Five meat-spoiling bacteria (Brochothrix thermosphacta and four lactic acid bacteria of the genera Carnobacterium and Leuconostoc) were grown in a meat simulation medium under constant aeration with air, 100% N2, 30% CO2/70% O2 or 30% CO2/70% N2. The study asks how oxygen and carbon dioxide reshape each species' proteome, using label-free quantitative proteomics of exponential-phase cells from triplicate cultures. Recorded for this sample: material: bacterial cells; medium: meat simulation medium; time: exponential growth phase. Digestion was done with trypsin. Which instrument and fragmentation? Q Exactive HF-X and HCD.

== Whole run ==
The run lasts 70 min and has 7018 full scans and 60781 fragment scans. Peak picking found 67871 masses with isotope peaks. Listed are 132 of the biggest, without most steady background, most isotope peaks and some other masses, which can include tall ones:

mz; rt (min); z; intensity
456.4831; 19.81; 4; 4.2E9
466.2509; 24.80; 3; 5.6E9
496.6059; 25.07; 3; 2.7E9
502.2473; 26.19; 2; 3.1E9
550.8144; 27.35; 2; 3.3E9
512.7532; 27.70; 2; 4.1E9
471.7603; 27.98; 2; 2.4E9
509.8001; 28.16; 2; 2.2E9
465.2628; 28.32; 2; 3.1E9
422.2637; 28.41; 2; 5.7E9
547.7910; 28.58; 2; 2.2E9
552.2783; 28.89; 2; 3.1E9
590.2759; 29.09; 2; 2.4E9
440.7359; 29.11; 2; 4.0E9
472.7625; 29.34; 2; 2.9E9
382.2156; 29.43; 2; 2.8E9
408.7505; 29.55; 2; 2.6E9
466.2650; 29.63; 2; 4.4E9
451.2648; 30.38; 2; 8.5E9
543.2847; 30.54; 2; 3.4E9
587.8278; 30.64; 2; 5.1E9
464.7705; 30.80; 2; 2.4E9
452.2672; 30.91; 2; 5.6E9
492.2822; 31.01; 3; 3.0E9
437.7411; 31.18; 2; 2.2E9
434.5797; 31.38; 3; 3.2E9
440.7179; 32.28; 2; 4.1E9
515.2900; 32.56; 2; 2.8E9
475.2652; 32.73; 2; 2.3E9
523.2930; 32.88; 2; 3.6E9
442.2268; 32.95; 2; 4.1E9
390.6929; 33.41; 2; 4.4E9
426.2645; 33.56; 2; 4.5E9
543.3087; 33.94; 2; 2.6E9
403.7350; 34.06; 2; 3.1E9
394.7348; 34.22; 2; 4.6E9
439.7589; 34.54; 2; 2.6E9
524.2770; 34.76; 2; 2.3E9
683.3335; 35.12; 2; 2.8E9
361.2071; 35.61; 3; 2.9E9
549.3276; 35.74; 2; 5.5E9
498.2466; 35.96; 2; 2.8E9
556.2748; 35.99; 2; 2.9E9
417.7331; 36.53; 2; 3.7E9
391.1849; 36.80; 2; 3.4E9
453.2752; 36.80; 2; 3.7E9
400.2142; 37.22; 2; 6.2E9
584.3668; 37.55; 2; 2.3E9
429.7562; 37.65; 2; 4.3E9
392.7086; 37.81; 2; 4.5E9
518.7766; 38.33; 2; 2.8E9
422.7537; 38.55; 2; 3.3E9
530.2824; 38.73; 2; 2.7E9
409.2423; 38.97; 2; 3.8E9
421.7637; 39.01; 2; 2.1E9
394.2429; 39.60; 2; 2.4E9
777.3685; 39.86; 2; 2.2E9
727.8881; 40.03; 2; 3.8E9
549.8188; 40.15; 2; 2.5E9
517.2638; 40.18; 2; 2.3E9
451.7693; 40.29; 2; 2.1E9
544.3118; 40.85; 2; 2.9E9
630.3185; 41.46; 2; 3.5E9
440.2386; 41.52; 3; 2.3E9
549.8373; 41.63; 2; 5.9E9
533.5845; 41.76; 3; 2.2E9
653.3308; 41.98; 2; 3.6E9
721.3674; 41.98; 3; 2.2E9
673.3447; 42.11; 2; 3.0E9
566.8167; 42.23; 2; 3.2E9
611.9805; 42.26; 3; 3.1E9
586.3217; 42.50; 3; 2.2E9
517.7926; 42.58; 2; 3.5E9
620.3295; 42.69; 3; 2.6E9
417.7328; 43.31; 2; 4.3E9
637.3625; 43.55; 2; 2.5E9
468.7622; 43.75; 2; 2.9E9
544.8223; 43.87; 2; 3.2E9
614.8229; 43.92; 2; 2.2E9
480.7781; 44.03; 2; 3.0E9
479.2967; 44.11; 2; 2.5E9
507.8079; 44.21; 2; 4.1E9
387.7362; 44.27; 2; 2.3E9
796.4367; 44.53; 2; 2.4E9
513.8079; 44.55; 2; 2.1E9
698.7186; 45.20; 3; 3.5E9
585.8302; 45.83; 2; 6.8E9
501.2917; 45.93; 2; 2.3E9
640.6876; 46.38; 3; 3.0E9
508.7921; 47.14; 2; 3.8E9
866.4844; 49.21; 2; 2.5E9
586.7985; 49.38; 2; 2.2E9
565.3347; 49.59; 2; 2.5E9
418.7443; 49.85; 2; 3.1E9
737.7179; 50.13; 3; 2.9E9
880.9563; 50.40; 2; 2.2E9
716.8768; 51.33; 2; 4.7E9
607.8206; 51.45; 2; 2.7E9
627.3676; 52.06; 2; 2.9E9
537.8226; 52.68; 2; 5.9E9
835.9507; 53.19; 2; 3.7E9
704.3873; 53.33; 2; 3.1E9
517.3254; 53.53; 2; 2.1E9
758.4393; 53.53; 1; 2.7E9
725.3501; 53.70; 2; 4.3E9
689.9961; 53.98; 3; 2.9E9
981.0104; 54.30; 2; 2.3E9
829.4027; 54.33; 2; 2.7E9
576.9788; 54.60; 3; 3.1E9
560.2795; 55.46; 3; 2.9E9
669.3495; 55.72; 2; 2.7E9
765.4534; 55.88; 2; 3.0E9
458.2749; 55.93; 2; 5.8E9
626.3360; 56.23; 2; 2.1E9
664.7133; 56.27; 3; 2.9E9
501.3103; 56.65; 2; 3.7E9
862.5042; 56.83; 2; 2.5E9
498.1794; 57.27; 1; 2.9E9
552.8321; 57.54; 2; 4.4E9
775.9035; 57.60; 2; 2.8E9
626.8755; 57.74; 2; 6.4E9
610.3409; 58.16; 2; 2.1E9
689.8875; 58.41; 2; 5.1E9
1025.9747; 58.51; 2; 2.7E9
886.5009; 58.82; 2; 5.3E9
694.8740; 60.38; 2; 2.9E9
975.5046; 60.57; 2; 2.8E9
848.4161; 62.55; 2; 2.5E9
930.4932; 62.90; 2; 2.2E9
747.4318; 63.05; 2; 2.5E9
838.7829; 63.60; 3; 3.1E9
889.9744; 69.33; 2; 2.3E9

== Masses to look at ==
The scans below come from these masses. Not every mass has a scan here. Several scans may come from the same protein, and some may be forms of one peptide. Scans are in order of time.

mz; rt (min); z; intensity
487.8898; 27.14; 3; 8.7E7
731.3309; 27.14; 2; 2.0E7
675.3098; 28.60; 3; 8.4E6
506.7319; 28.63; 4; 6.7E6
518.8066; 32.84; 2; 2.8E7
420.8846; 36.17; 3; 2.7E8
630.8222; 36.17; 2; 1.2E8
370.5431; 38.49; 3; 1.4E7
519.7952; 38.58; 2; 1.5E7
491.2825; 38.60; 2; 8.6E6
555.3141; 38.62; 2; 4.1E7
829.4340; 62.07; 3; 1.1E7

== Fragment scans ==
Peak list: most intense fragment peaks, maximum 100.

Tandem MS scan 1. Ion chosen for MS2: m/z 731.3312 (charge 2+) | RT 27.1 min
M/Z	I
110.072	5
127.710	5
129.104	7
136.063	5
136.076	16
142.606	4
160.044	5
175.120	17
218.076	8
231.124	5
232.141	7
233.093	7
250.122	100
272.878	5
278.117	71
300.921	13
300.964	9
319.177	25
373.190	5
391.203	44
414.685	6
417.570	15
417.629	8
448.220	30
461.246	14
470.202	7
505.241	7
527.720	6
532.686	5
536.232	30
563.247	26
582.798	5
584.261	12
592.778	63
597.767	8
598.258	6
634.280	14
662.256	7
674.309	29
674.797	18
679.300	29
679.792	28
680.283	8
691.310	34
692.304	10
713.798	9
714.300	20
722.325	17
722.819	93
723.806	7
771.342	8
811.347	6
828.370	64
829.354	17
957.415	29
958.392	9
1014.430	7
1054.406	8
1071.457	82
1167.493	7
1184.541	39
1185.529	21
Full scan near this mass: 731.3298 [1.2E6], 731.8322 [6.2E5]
Assignment: NYLNEHQDESGR [confident, 99%]
Protein: Ribonuclease 3 (rnc, A0AB35FYD2)
Fragment matches:
imm(H) 110.072
imm(Y) 136.076
y1 175.120
y2 232.141
a2 250.122
b2 278.117
y3 319.177
b3-H2O 373.190
b3 391.203
y7++ 414.685
y4 448.220
y8-H2O++ 470.202
b4 505.241
y9-NH3++ 527.720
y9++ 536.232
y5 563.247
y10-NH3++ 584.261
y10++ 592.778
b5 634.280
y11++ 674.309
y6 691.310
parent-H2O++ 722.325
parent-NH3++ 722.819
b6 771.342
y7-NH3 811.347
y7 828.370
y8 957.415
b8 1014.430
y9 1071.457
y10 1184.541

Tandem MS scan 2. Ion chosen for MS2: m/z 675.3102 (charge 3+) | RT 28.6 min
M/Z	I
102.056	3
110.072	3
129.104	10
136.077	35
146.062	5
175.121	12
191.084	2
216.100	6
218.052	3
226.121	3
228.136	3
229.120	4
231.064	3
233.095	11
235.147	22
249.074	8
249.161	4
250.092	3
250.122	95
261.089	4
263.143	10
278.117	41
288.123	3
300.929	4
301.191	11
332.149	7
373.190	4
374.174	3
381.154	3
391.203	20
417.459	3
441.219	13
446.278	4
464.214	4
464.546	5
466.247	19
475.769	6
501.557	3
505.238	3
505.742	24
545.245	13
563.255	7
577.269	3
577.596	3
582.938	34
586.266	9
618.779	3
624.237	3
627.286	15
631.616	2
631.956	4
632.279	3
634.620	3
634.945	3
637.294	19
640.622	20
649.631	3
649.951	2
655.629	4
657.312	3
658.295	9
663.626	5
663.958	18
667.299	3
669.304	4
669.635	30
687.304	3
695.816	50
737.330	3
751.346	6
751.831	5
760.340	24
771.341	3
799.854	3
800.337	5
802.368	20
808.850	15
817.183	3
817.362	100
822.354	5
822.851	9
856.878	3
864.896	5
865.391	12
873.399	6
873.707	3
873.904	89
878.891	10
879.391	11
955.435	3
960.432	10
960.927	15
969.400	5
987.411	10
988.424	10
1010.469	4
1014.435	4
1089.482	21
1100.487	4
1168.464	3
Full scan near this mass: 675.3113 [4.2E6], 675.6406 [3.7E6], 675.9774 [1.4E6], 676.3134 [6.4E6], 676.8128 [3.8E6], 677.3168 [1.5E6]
Compared with scan 1, this peptide measures about 562.26 Da heavier. Shared peaks include scan 1's b2, b3, b8 and y1. Shifted by that mass, divided by the ion's charge: that scan's y4 to 1010.469 (y8 here), y7++ to 695.816 (y11++ here), y9++ to 817.362 (y13++ here), y10++ to 873.904 (y14++ here), y11++ to 955.435 (y15++ here).
Assignment: NYLNEHQDESGRDYQR [confident, 99%]
Protein: Ribonuclease 3 (rnc, A0AB35FYD2)
Fragment matches:
imm(E) 102.056
imm(H) 110.072
imm(Y) 136.077
y1 175.121
internal LN 228.136
a2 250.122
b2-NH3 261.089
b2 278.117
b3-H2O 373.190
b3-NH3 374.174
internal NEH 381.154
b3 391.203
y7++ 441.219
y3 466.247
y8++ 505.742
y13+++ 545.245
y9++ 563.255
y14+++ 582.938
y10-NH3++ 618.779
y10++ 627.286
y15+++ 637.294
parent-H2O+++ 669.304
parent-NH3+++ 669.635
y11-NH3++ 687.304
y11++ 695.816
y12-NH3++ 751.831
y12++ 760.340
y13-NH3++ 808.850
y13++ 817.362
y14-H2O++ 864.896
y14-NH3++ 865.391
y14++ 873.904
y15++ 955.435
y8 1010.469
b8 1014.435

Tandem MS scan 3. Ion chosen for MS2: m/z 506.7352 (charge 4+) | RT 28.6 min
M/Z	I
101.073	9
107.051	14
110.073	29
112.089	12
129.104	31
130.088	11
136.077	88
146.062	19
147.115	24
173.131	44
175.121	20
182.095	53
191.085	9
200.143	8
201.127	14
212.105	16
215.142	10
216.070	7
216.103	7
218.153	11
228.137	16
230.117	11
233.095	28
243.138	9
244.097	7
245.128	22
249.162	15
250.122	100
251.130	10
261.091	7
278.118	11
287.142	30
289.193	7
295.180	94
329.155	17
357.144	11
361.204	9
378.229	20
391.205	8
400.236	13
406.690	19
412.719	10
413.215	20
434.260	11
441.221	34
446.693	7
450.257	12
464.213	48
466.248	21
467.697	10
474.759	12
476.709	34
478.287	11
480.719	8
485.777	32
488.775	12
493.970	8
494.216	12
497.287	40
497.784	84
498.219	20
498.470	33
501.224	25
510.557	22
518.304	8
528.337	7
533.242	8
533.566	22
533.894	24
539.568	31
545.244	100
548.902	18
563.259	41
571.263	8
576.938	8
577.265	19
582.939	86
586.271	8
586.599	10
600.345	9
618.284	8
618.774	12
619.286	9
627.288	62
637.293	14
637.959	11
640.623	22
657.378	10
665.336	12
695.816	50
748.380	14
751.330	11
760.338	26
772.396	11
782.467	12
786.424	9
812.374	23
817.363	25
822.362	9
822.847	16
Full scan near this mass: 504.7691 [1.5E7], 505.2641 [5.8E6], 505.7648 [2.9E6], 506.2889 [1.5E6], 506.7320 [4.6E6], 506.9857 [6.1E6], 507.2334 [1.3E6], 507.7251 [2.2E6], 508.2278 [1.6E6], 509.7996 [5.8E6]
Same neutral mass as scan 2, in a different charge state and at about the same time. The peaks in common include scan 2's y9++, y10++, y11++, y12++, y13++, y13+++, y14+++ and y15+++.
Assignment: NYLNEHQDESGRDYQR [confident, 99%]
Protein: Ribonuclease 3 (rnc, A0AB35FYD2)
Fragment matches:
imm(Q) 101.073
imm(H) 110.073
imm(R-NH3) 112.089
imm(Y) 136.077
y1 175.121
a2 250.122
b2-NH3 261.091
b2 278.118
b3 391.205
y7++ 441.221
y11+++ 464.213
y3 466.248
y13+++ 545.244
y9++ 563.259
y14+++ 582.939
y10-H2O++ 618.284
y10-NH3++ 618.774
y10++ 627.288
y15+++ 637.293
y11++ 695.816
y12-H2O++ 751.330
y12++ 760.338
y13++ 817.363

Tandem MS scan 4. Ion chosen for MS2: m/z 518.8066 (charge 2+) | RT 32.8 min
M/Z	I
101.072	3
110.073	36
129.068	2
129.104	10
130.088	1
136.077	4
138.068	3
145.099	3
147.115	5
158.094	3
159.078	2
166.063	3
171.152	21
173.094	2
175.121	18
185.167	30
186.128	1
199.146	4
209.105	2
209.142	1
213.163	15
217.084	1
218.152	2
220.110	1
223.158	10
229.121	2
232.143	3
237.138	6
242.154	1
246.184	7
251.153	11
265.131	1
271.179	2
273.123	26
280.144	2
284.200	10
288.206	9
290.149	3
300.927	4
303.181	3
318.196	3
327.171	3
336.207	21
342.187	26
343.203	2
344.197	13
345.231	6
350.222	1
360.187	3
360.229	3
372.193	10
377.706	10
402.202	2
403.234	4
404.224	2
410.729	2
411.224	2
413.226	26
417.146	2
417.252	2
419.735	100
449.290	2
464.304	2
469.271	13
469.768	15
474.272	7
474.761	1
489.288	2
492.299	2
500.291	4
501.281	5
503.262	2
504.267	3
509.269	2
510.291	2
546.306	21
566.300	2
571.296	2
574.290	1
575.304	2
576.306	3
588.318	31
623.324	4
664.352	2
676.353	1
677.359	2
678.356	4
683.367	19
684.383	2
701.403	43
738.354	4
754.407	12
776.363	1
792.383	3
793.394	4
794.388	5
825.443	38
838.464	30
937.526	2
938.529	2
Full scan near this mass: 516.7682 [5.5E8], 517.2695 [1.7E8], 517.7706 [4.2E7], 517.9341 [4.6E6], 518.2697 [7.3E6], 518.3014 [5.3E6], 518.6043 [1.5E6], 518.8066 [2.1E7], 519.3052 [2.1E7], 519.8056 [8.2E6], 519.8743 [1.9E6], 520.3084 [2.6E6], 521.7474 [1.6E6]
Assignment: VVHLNEGIR [confident, 99%]
Protein: Ribonuclease 3 (rnc, A0AB35FYD2)
Fragment matches:
imm(H) 110.073
y1-NH3 158.094
a2 171.152
y1 175.121
b2 199.146
internal VH-CO 209.142
internal HL-CO 223.158
internal VH 237.138
internal HL 251.153
y2-NH3 271.179
y2 288.206
b3-H2O 318.196
b3 336.207
y3 345.231
internal VHL 350.222
y7-H2O++ 410.729
y7-NH3++ 411.224
y7++ 419.735
b4 449.290
y8++ 469.271
y4 474.272
parent-NH3++ 510.291
b5-NH3 546.306
y5-NH3 571.296
y5 588.318
y6-NH3 684.383
y6 701.403
y7 838.464
y8 937.526
y8 iso1 938.529

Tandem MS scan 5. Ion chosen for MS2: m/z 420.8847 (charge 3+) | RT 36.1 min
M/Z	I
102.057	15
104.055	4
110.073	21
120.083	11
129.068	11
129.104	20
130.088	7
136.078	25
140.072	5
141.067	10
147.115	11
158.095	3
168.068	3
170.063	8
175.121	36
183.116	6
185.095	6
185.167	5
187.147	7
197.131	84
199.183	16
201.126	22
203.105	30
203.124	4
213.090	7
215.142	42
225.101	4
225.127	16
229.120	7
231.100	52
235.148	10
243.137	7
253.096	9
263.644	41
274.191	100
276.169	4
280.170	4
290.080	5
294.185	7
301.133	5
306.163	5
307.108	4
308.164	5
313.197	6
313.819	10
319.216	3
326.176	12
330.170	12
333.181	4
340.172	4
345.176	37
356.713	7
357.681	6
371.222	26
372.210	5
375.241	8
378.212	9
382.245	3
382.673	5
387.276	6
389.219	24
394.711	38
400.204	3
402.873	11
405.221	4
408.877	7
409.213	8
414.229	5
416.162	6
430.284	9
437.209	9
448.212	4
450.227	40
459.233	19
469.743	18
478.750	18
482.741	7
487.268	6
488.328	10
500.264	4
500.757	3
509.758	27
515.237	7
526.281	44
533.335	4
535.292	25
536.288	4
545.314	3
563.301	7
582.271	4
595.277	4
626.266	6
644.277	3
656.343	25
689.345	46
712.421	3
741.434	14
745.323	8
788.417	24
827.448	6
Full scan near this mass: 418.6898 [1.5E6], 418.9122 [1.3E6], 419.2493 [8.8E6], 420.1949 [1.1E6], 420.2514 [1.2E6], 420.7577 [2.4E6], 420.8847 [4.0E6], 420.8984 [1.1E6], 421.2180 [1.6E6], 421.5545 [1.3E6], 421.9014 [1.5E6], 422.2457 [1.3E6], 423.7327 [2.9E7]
Assignment: ELTEVYHDVR [confident, 99%]
Protein: Adenylate kinase (adk, A0AB35G074)
Fragment matches:
a1 102.057
imm(H) 110.073
imm(Y) 136.078
y1-NH3 158.095
y1 175.121
internal EV-CO 201.126
internal TE-CO 203.105
internal TE-H2O 213.090
a2 215.142
internal HD-CO 225.101
b2-H2O 225.127
internal EV 229.120
internal TE 231.100
b2 243.137
internal HD 253.096
y4++ 263.644
y2 274.191
internal YH 301.133
b3-H2O 326.176
internal TEV 330.170
y8+++ 340.172
y5++ 345.176
y3 389.219
y6++ 394.711
internal VYH 400.204
internal YHD 416.162
y7-H2O++ 450.227
y7++ 459.233
y8-H2O++ 500.757
y8++ 509.758
y4 526.281
y5 689.345
y6 788.417

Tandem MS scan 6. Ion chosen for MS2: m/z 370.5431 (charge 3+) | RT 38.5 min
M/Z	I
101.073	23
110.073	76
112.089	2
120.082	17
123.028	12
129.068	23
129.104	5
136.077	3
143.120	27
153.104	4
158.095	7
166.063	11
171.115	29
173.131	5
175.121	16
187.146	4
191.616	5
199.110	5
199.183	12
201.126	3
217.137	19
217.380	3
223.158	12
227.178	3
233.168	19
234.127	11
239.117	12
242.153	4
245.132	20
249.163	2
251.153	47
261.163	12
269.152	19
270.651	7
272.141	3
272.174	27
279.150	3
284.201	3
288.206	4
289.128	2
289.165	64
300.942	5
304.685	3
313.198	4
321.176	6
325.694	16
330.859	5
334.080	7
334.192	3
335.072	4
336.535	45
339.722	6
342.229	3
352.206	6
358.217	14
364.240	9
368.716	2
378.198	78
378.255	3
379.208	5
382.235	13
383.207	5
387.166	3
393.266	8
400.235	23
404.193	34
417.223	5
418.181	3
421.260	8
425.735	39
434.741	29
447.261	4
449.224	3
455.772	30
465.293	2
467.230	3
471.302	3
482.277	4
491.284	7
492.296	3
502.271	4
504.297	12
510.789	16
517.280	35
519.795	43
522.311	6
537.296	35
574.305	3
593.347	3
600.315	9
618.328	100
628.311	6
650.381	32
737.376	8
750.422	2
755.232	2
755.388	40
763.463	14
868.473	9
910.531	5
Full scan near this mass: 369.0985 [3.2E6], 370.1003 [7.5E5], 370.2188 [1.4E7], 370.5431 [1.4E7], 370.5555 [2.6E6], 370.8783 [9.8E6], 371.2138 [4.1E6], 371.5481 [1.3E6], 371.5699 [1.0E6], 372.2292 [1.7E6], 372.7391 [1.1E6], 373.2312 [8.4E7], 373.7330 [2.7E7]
Assignment: AGILHTIDGGR [probable, 90%]
Protein: Adenylate kinase (adk, A0AB35G074)
Fragment matches:
a2 101.073
imm(H) 110.073
imm(R-NH3) 112.089
b2 129.068
internal GI-CO 143.120
y1-NH3 158.095
internal GI 171.115
y1 175.121
internal IL-CO 199.183
internal LH-CO 223.158
internal IL 227.178
internal HT 239.117
b3 242.153
internal LH 251.153
y3-NH3 272.141
internal GIL 284.201
y3 289.165
internal ILH 364.240
y7++ 378.198
y4-NH3 387.166
y4 404.193
internal GILH 421.260
y8-H2O++ 425.735
y8++ 434.741
internal HTID 467.230
y9-H2O++ 482.277
y9++ 491.284
b5 492.296
y10-H2O++ 510.789
y5 517.280
y10++ 519.795
b6 593.347
y6-H2O 600.315
y6 618.328
y7-H2O 737.376
y7 755.388
y8 868.473
Likely interfering peptide: TPFIIHQPR, charge 3, m/z 370.22; its peaks: b2 199.110, y2 272.174, y3 400.235, y4 537.296, y5 650.381, y6 763.463, y7 910.531

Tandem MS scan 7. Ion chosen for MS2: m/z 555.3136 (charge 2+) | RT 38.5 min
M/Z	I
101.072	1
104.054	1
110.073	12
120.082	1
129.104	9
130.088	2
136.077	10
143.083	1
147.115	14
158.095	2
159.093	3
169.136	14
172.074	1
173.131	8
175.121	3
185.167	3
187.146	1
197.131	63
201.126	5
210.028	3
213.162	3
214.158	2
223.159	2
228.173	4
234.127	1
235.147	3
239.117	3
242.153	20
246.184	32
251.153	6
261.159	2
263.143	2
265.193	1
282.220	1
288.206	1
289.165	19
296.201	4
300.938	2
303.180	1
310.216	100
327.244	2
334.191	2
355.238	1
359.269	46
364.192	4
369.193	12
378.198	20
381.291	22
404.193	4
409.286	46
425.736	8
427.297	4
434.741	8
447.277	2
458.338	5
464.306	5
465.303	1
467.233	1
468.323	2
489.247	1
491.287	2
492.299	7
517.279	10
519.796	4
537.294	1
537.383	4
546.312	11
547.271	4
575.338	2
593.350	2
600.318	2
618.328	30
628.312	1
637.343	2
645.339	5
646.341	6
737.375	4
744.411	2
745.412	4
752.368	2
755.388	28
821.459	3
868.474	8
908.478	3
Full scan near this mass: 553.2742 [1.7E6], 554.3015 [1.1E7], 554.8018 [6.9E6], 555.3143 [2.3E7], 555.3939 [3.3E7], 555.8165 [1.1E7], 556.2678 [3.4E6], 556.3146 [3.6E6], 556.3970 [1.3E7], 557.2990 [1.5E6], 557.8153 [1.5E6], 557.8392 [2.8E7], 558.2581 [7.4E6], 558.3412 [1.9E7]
Same neutral mass as scan 6, at another charge and at about the same time. The peaks in common include scan 6's y5, y6, y7, y7++, y8, y8++, y9++ and y10++.
Assignment: AGILHTIDGGR [confident, 99%]
Protein: Adenylate kinase (adk, A0AB35G074)
Fragment matches:
a2 101.072
imm(H) 110.073
y1-NH3 158.095
y1 175.121
a3 214.158
b3 242.153
y3 289.165
a4 327.244
b4 355.238
y7-H2O++ 369.193
y7++ 378.198
y4 404.193
y8-H2O++ 425.736
y8++ 434.741
a5 464.306
internal HTID 467.233
y9++ 491.287
b5 492.299
y5 517.279
y10++ 519.796
parent-H2O++ 546.312
b6-H2O 575.338
b6 593.350
y6-H2O 600.318
y6 618.328
y7-H2O 737.375
y7 755.388
b8 821.459
y8 868.474
Likely interfering peptide: SLYVVGGEQR, charge 2, m/z 554.30; its peaks: b2 201.126, y2 303.180, b3 364.192, y4 489.247, y6 645.339, y7 744.411

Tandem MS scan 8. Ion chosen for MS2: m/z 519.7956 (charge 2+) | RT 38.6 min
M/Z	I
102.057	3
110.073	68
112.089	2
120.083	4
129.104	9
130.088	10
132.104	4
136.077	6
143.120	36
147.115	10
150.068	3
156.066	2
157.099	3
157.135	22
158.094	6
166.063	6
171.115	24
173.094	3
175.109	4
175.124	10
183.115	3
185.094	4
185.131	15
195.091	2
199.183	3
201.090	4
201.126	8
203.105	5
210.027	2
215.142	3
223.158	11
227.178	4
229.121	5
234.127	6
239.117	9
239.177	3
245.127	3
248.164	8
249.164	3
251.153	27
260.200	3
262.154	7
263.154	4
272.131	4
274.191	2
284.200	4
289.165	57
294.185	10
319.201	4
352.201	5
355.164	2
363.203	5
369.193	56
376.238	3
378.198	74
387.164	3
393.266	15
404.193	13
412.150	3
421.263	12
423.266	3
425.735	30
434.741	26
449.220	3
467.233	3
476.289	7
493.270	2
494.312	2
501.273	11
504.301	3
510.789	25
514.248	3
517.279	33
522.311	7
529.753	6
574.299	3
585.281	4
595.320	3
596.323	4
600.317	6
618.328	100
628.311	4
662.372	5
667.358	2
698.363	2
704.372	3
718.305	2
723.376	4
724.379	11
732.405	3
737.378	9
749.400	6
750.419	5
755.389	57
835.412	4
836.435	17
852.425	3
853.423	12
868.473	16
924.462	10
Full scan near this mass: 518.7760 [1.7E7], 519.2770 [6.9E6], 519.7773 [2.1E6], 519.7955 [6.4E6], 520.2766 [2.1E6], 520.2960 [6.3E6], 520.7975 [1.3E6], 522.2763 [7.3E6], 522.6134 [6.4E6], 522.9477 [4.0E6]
Relative to scan 6, this peptide measures about 71.03 Da lighter. Shared peaks include that scan's y3, y4, y5, y6, y7, y7++, y8 and y8++. Moved by the same mass: scan 6's b5 to 421.263 (b4 here), b6 to 522.311 (b5 here).
Assignment: GILHTIDGGR [confident, 99%]
Protein: Adenylate kinase (adk, A0AB35G074)
Fragment matches:
imm(H) 110.073
imm(R-NH3) 112.089
a2 143.120
y1-NH3 158.094
b2 171.115
y1 175.124
internal IL-CO 199.183
internal ID-CO 201.126
internal TI 215.142
internal LH-CO 223.158
internal IL 227.178
internal ID 229.121
internal HT 239.117
internal LH 251.153
b3 284.200
y3 289.165
internal LHT 352.201
y7-H2O++ 369.193
y7++ 378.198
y4-NH3 387.164
a4 393.266
y4 404.193
b4 421.263
y8-H2O++ 425.735
y8++ 434.741
internal HTID 467.233
a5 494.312
b5-H2O 504.301
parent-H2O++ 510.789
y5 517.279
b5 522.311
y6-H2O 600.317
y6 618.328
y7-H2O 737.378
b7 750.419
y7 755.389
y8 868.473

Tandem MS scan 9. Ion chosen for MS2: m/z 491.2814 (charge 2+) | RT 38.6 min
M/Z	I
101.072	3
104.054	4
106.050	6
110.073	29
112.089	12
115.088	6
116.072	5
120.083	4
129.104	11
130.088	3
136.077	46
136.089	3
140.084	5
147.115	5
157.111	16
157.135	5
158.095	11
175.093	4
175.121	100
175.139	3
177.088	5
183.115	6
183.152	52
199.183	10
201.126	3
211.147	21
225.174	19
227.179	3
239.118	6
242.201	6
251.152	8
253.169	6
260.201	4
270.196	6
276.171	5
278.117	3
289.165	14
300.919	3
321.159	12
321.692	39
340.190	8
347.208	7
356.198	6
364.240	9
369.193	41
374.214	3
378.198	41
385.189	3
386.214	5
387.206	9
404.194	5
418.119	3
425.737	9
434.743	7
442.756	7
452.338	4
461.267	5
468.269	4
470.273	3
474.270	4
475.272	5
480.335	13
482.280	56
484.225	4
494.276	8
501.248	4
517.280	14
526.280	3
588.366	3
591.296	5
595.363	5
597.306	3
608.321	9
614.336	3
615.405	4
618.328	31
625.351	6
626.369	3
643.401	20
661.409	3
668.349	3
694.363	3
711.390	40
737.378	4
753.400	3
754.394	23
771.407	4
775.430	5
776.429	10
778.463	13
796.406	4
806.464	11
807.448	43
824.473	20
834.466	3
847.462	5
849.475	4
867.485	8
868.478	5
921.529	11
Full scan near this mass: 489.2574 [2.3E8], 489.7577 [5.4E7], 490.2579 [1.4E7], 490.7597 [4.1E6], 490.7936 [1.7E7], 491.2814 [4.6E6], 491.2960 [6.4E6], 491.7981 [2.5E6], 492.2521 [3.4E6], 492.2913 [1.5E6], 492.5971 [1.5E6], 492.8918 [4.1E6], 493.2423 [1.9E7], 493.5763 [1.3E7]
Relative to scan 8, the neutral mass is about 57.03 Da lighter. The two peak together, so the shorter may have broken off the longer in the ion source. The peaks in common include scan 8's y1, y3, y4, y5, y6, y7++, y8 and y8++. Shifted by that mass: scan 8's b3 to 227.179 (b2 here), b4 to 364.240 (b3 here).
Assignment: ILHTIDGGR [confident, 99%]
Protein: Adenylate kinase (adk, A0AB35G074)
Fragment matches:
imm(H) 110.073
imm(R-NH3) 112.089
y1-H2O 157.111
y1-NH3 158.095
y1 175.121
a2 199.183
b2 227.179
y3 289.165
b6++ 347.208
b3 364.240
y7-H2O++ 369.193
y7++ 378.198
y4 404.194
y8-H2O++ 425.737
y8++ 434.743
parent-H2O++ 482.280
y5 517.280
y6 618.328
y7-H2O 737.378
b8 807.448
y8 868.478

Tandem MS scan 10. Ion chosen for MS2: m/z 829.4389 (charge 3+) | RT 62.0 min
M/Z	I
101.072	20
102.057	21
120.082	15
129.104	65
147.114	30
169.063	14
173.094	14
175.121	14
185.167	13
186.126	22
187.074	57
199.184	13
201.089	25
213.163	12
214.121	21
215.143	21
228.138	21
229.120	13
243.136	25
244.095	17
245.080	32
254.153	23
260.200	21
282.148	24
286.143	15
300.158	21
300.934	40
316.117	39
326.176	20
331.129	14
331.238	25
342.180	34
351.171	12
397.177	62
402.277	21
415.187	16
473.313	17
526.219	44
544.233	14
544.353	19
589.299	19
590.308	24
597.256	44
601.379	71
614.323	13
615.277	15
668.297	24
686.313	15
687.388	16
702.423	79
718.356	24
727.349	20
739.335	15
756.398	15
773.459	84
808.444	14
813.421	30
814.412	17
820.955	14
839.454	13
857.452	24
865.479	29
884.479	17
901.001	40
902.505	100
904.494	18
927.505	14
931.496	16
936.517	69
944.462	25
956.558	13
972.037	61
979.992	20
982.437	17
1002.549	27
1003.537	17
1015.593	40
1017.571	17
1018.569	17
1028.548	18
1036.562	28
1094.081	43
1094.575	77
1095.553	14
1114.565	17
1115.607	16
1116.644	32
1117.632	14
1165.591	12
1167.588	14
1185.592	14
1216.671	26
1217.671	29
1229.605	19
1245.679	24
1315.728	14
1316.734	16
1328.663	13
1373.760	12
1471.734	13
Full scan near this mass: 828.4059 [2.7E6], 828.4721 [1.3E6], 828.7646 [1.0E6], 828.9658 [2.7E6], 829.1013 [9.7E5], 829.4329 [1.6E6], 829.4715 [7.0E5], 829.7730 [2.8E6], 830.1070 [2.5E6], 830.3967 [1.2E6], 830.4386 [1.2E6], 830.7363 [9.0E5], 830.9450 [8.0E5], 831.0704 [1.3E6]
Assignment: EGLDEAAANELKETLEATGAAAALK [likely, 75%]
Fragment matches:
a1 102.057
y1-H2O 129.104
y1 147.114
b2-H2O 169.063
internal AT 173.094
b2 187.074
internal EA 201.089
internal AAA 214.121
internal TL 215.143
internal LD 229.120
internal EL 243.136
internal NE 244.095
internal DE 245.080
y2 260.200
b3-H2O 282.148
internal GLD 286.143
b3 300.158
internal DEA 316.117
y3 331.238
b4-H2O 397.177
y4 402.277
b4 415.187
y5 473.313
b5-H2O 526.219
b5 544.233
y6 544.353
b6-H2O 597.256
y7 601.379
b6 615.277
b7-H2O 668.297
b7 686.313
y14++ 687.388
y8 702.423
b14-H2O++ 727.349
b8-H2O 739.335
y9 773.459
y17++ 865.479
y18++ 901.001
y10 902.505
y19-H2O++ 927.505
y19++ 936.517
y20++ 972.037
b10-H2O 982.437
y11 1015.593
y21++ 1036.562
y22++ 1094.081
y22++ iso1 1094.575
y12 1116.644
y13 1245.679
y14 1373.760

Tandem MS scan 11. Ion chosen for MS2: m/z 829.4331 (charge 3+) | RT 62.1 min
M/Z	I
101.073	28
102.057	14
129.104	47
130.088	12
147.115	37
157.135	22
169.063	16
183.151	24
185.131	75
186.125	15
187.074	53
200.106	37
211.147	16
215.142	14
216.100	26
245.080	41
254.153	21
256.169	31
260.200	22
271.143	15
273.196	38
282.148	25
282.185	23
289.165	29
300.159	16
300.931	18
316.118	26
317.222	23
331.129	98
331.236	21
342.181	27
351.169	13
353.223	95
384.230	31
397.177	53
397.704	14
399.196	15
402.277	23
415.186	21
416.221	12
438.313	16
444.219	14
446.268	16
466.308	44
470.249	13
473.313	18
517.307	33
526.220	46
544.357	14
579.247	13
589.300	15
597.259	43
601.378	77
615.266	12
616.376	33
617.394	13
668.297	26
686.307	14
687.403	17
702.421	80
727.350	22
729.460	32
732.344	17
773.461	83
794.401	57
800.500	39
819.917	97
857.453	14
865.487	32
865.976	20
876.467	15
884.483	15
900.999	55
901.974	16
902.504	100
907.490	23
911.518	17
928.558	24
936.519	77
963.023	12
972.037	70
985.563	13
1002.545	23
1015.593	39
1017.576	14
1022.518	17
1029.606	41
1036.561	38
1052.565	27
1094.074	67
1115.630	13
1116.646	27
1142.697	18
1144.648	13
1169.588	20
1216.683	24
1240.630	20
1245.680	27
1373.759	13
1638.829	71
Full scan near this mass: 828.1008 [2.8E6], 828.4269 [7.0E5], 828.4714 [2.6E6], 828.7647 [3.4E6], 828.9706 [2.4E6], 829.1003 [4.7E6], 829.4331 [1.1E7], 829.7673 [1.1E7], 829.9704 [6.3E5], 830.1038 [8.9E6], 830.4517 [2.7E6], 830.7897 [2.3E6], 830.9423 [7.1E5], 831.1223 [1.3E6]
Assignment: EGLDEAAANELKETLEATGAAAALK [likely, 75%]
Fragment matches:
a1 102.057
y1-H2O 129.104
y1-NH3 130.088
y1 147.115
internal AL-CO 157.135
b2-H2O 169.063
internal AL 185.131
b2 187.074
internal GAA 200.106
internal TL 215.142
internal DE 245.080
internal AAL 256.169
y2 260.200
internal GAAA 271.143
b3-H2O 282.148
b3 300.159
internal DEA 316.118
y3 331.236
b4-H2O 397.177
y4 402.277
b4 415.186
y5 473.313
b5-H2O 526.220
y6 544.357
b6-H2O 597.259
y7 601.378
b6 615.266
b7-H2O 668.297
b7 686.307
y8 702.421
b14-H2O++ 727.350
y9 773.461
y17++ 865.487
y18++ 900.999
y10 902.504
y19++ 936.519
y20-H2O++ 963.023
y20++ 972.037
y11 1015.593
y21++ 1036.561
y22++ 1094.074
y12 1116.646
y13 1245.680

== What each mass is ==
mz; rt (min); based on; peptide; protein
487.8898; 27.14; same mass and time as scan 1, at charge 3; NYLNEHQDESGR; rnc
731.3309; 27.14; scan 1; NYLNEHQDESGR; rnc
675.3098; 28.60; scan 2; NYLNEHQDESGRDYQR; rnc
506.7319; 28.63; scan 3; NYLNEHQDESGRDYQR; rnc
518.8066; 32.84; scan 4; VVHLNEGIR; rnc
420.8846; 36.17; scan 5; ELTEVYHDVR; adk
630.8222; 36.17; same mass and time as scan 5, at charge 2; ELTEVYHDVR; adk
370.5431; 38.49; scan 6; AGILHTIDGGR; adk
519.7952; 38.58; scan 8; GILHTIDGGR; adk
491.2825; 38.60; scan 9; ILHTIDGGR; adk
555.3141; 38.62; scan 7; AGILHTIDGGR; adk
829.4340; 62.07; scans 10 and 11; EGLDEAAANELKETLEATGAAAALK (uncertain); -

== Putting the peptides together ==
- Scans 1, 2, 3 and 4: 3 peptides of Ribonuclease 3 (rnc, A0AB35FYD2). These scans cover residues 32-47 and 95-103 of its 233 residues.
- Scans 5, 6, 7, 8 and 9: 4 peptides of Adenylate kinase (adk, A0AB35G074). These scans cover residues 161-181 of its 187 residues.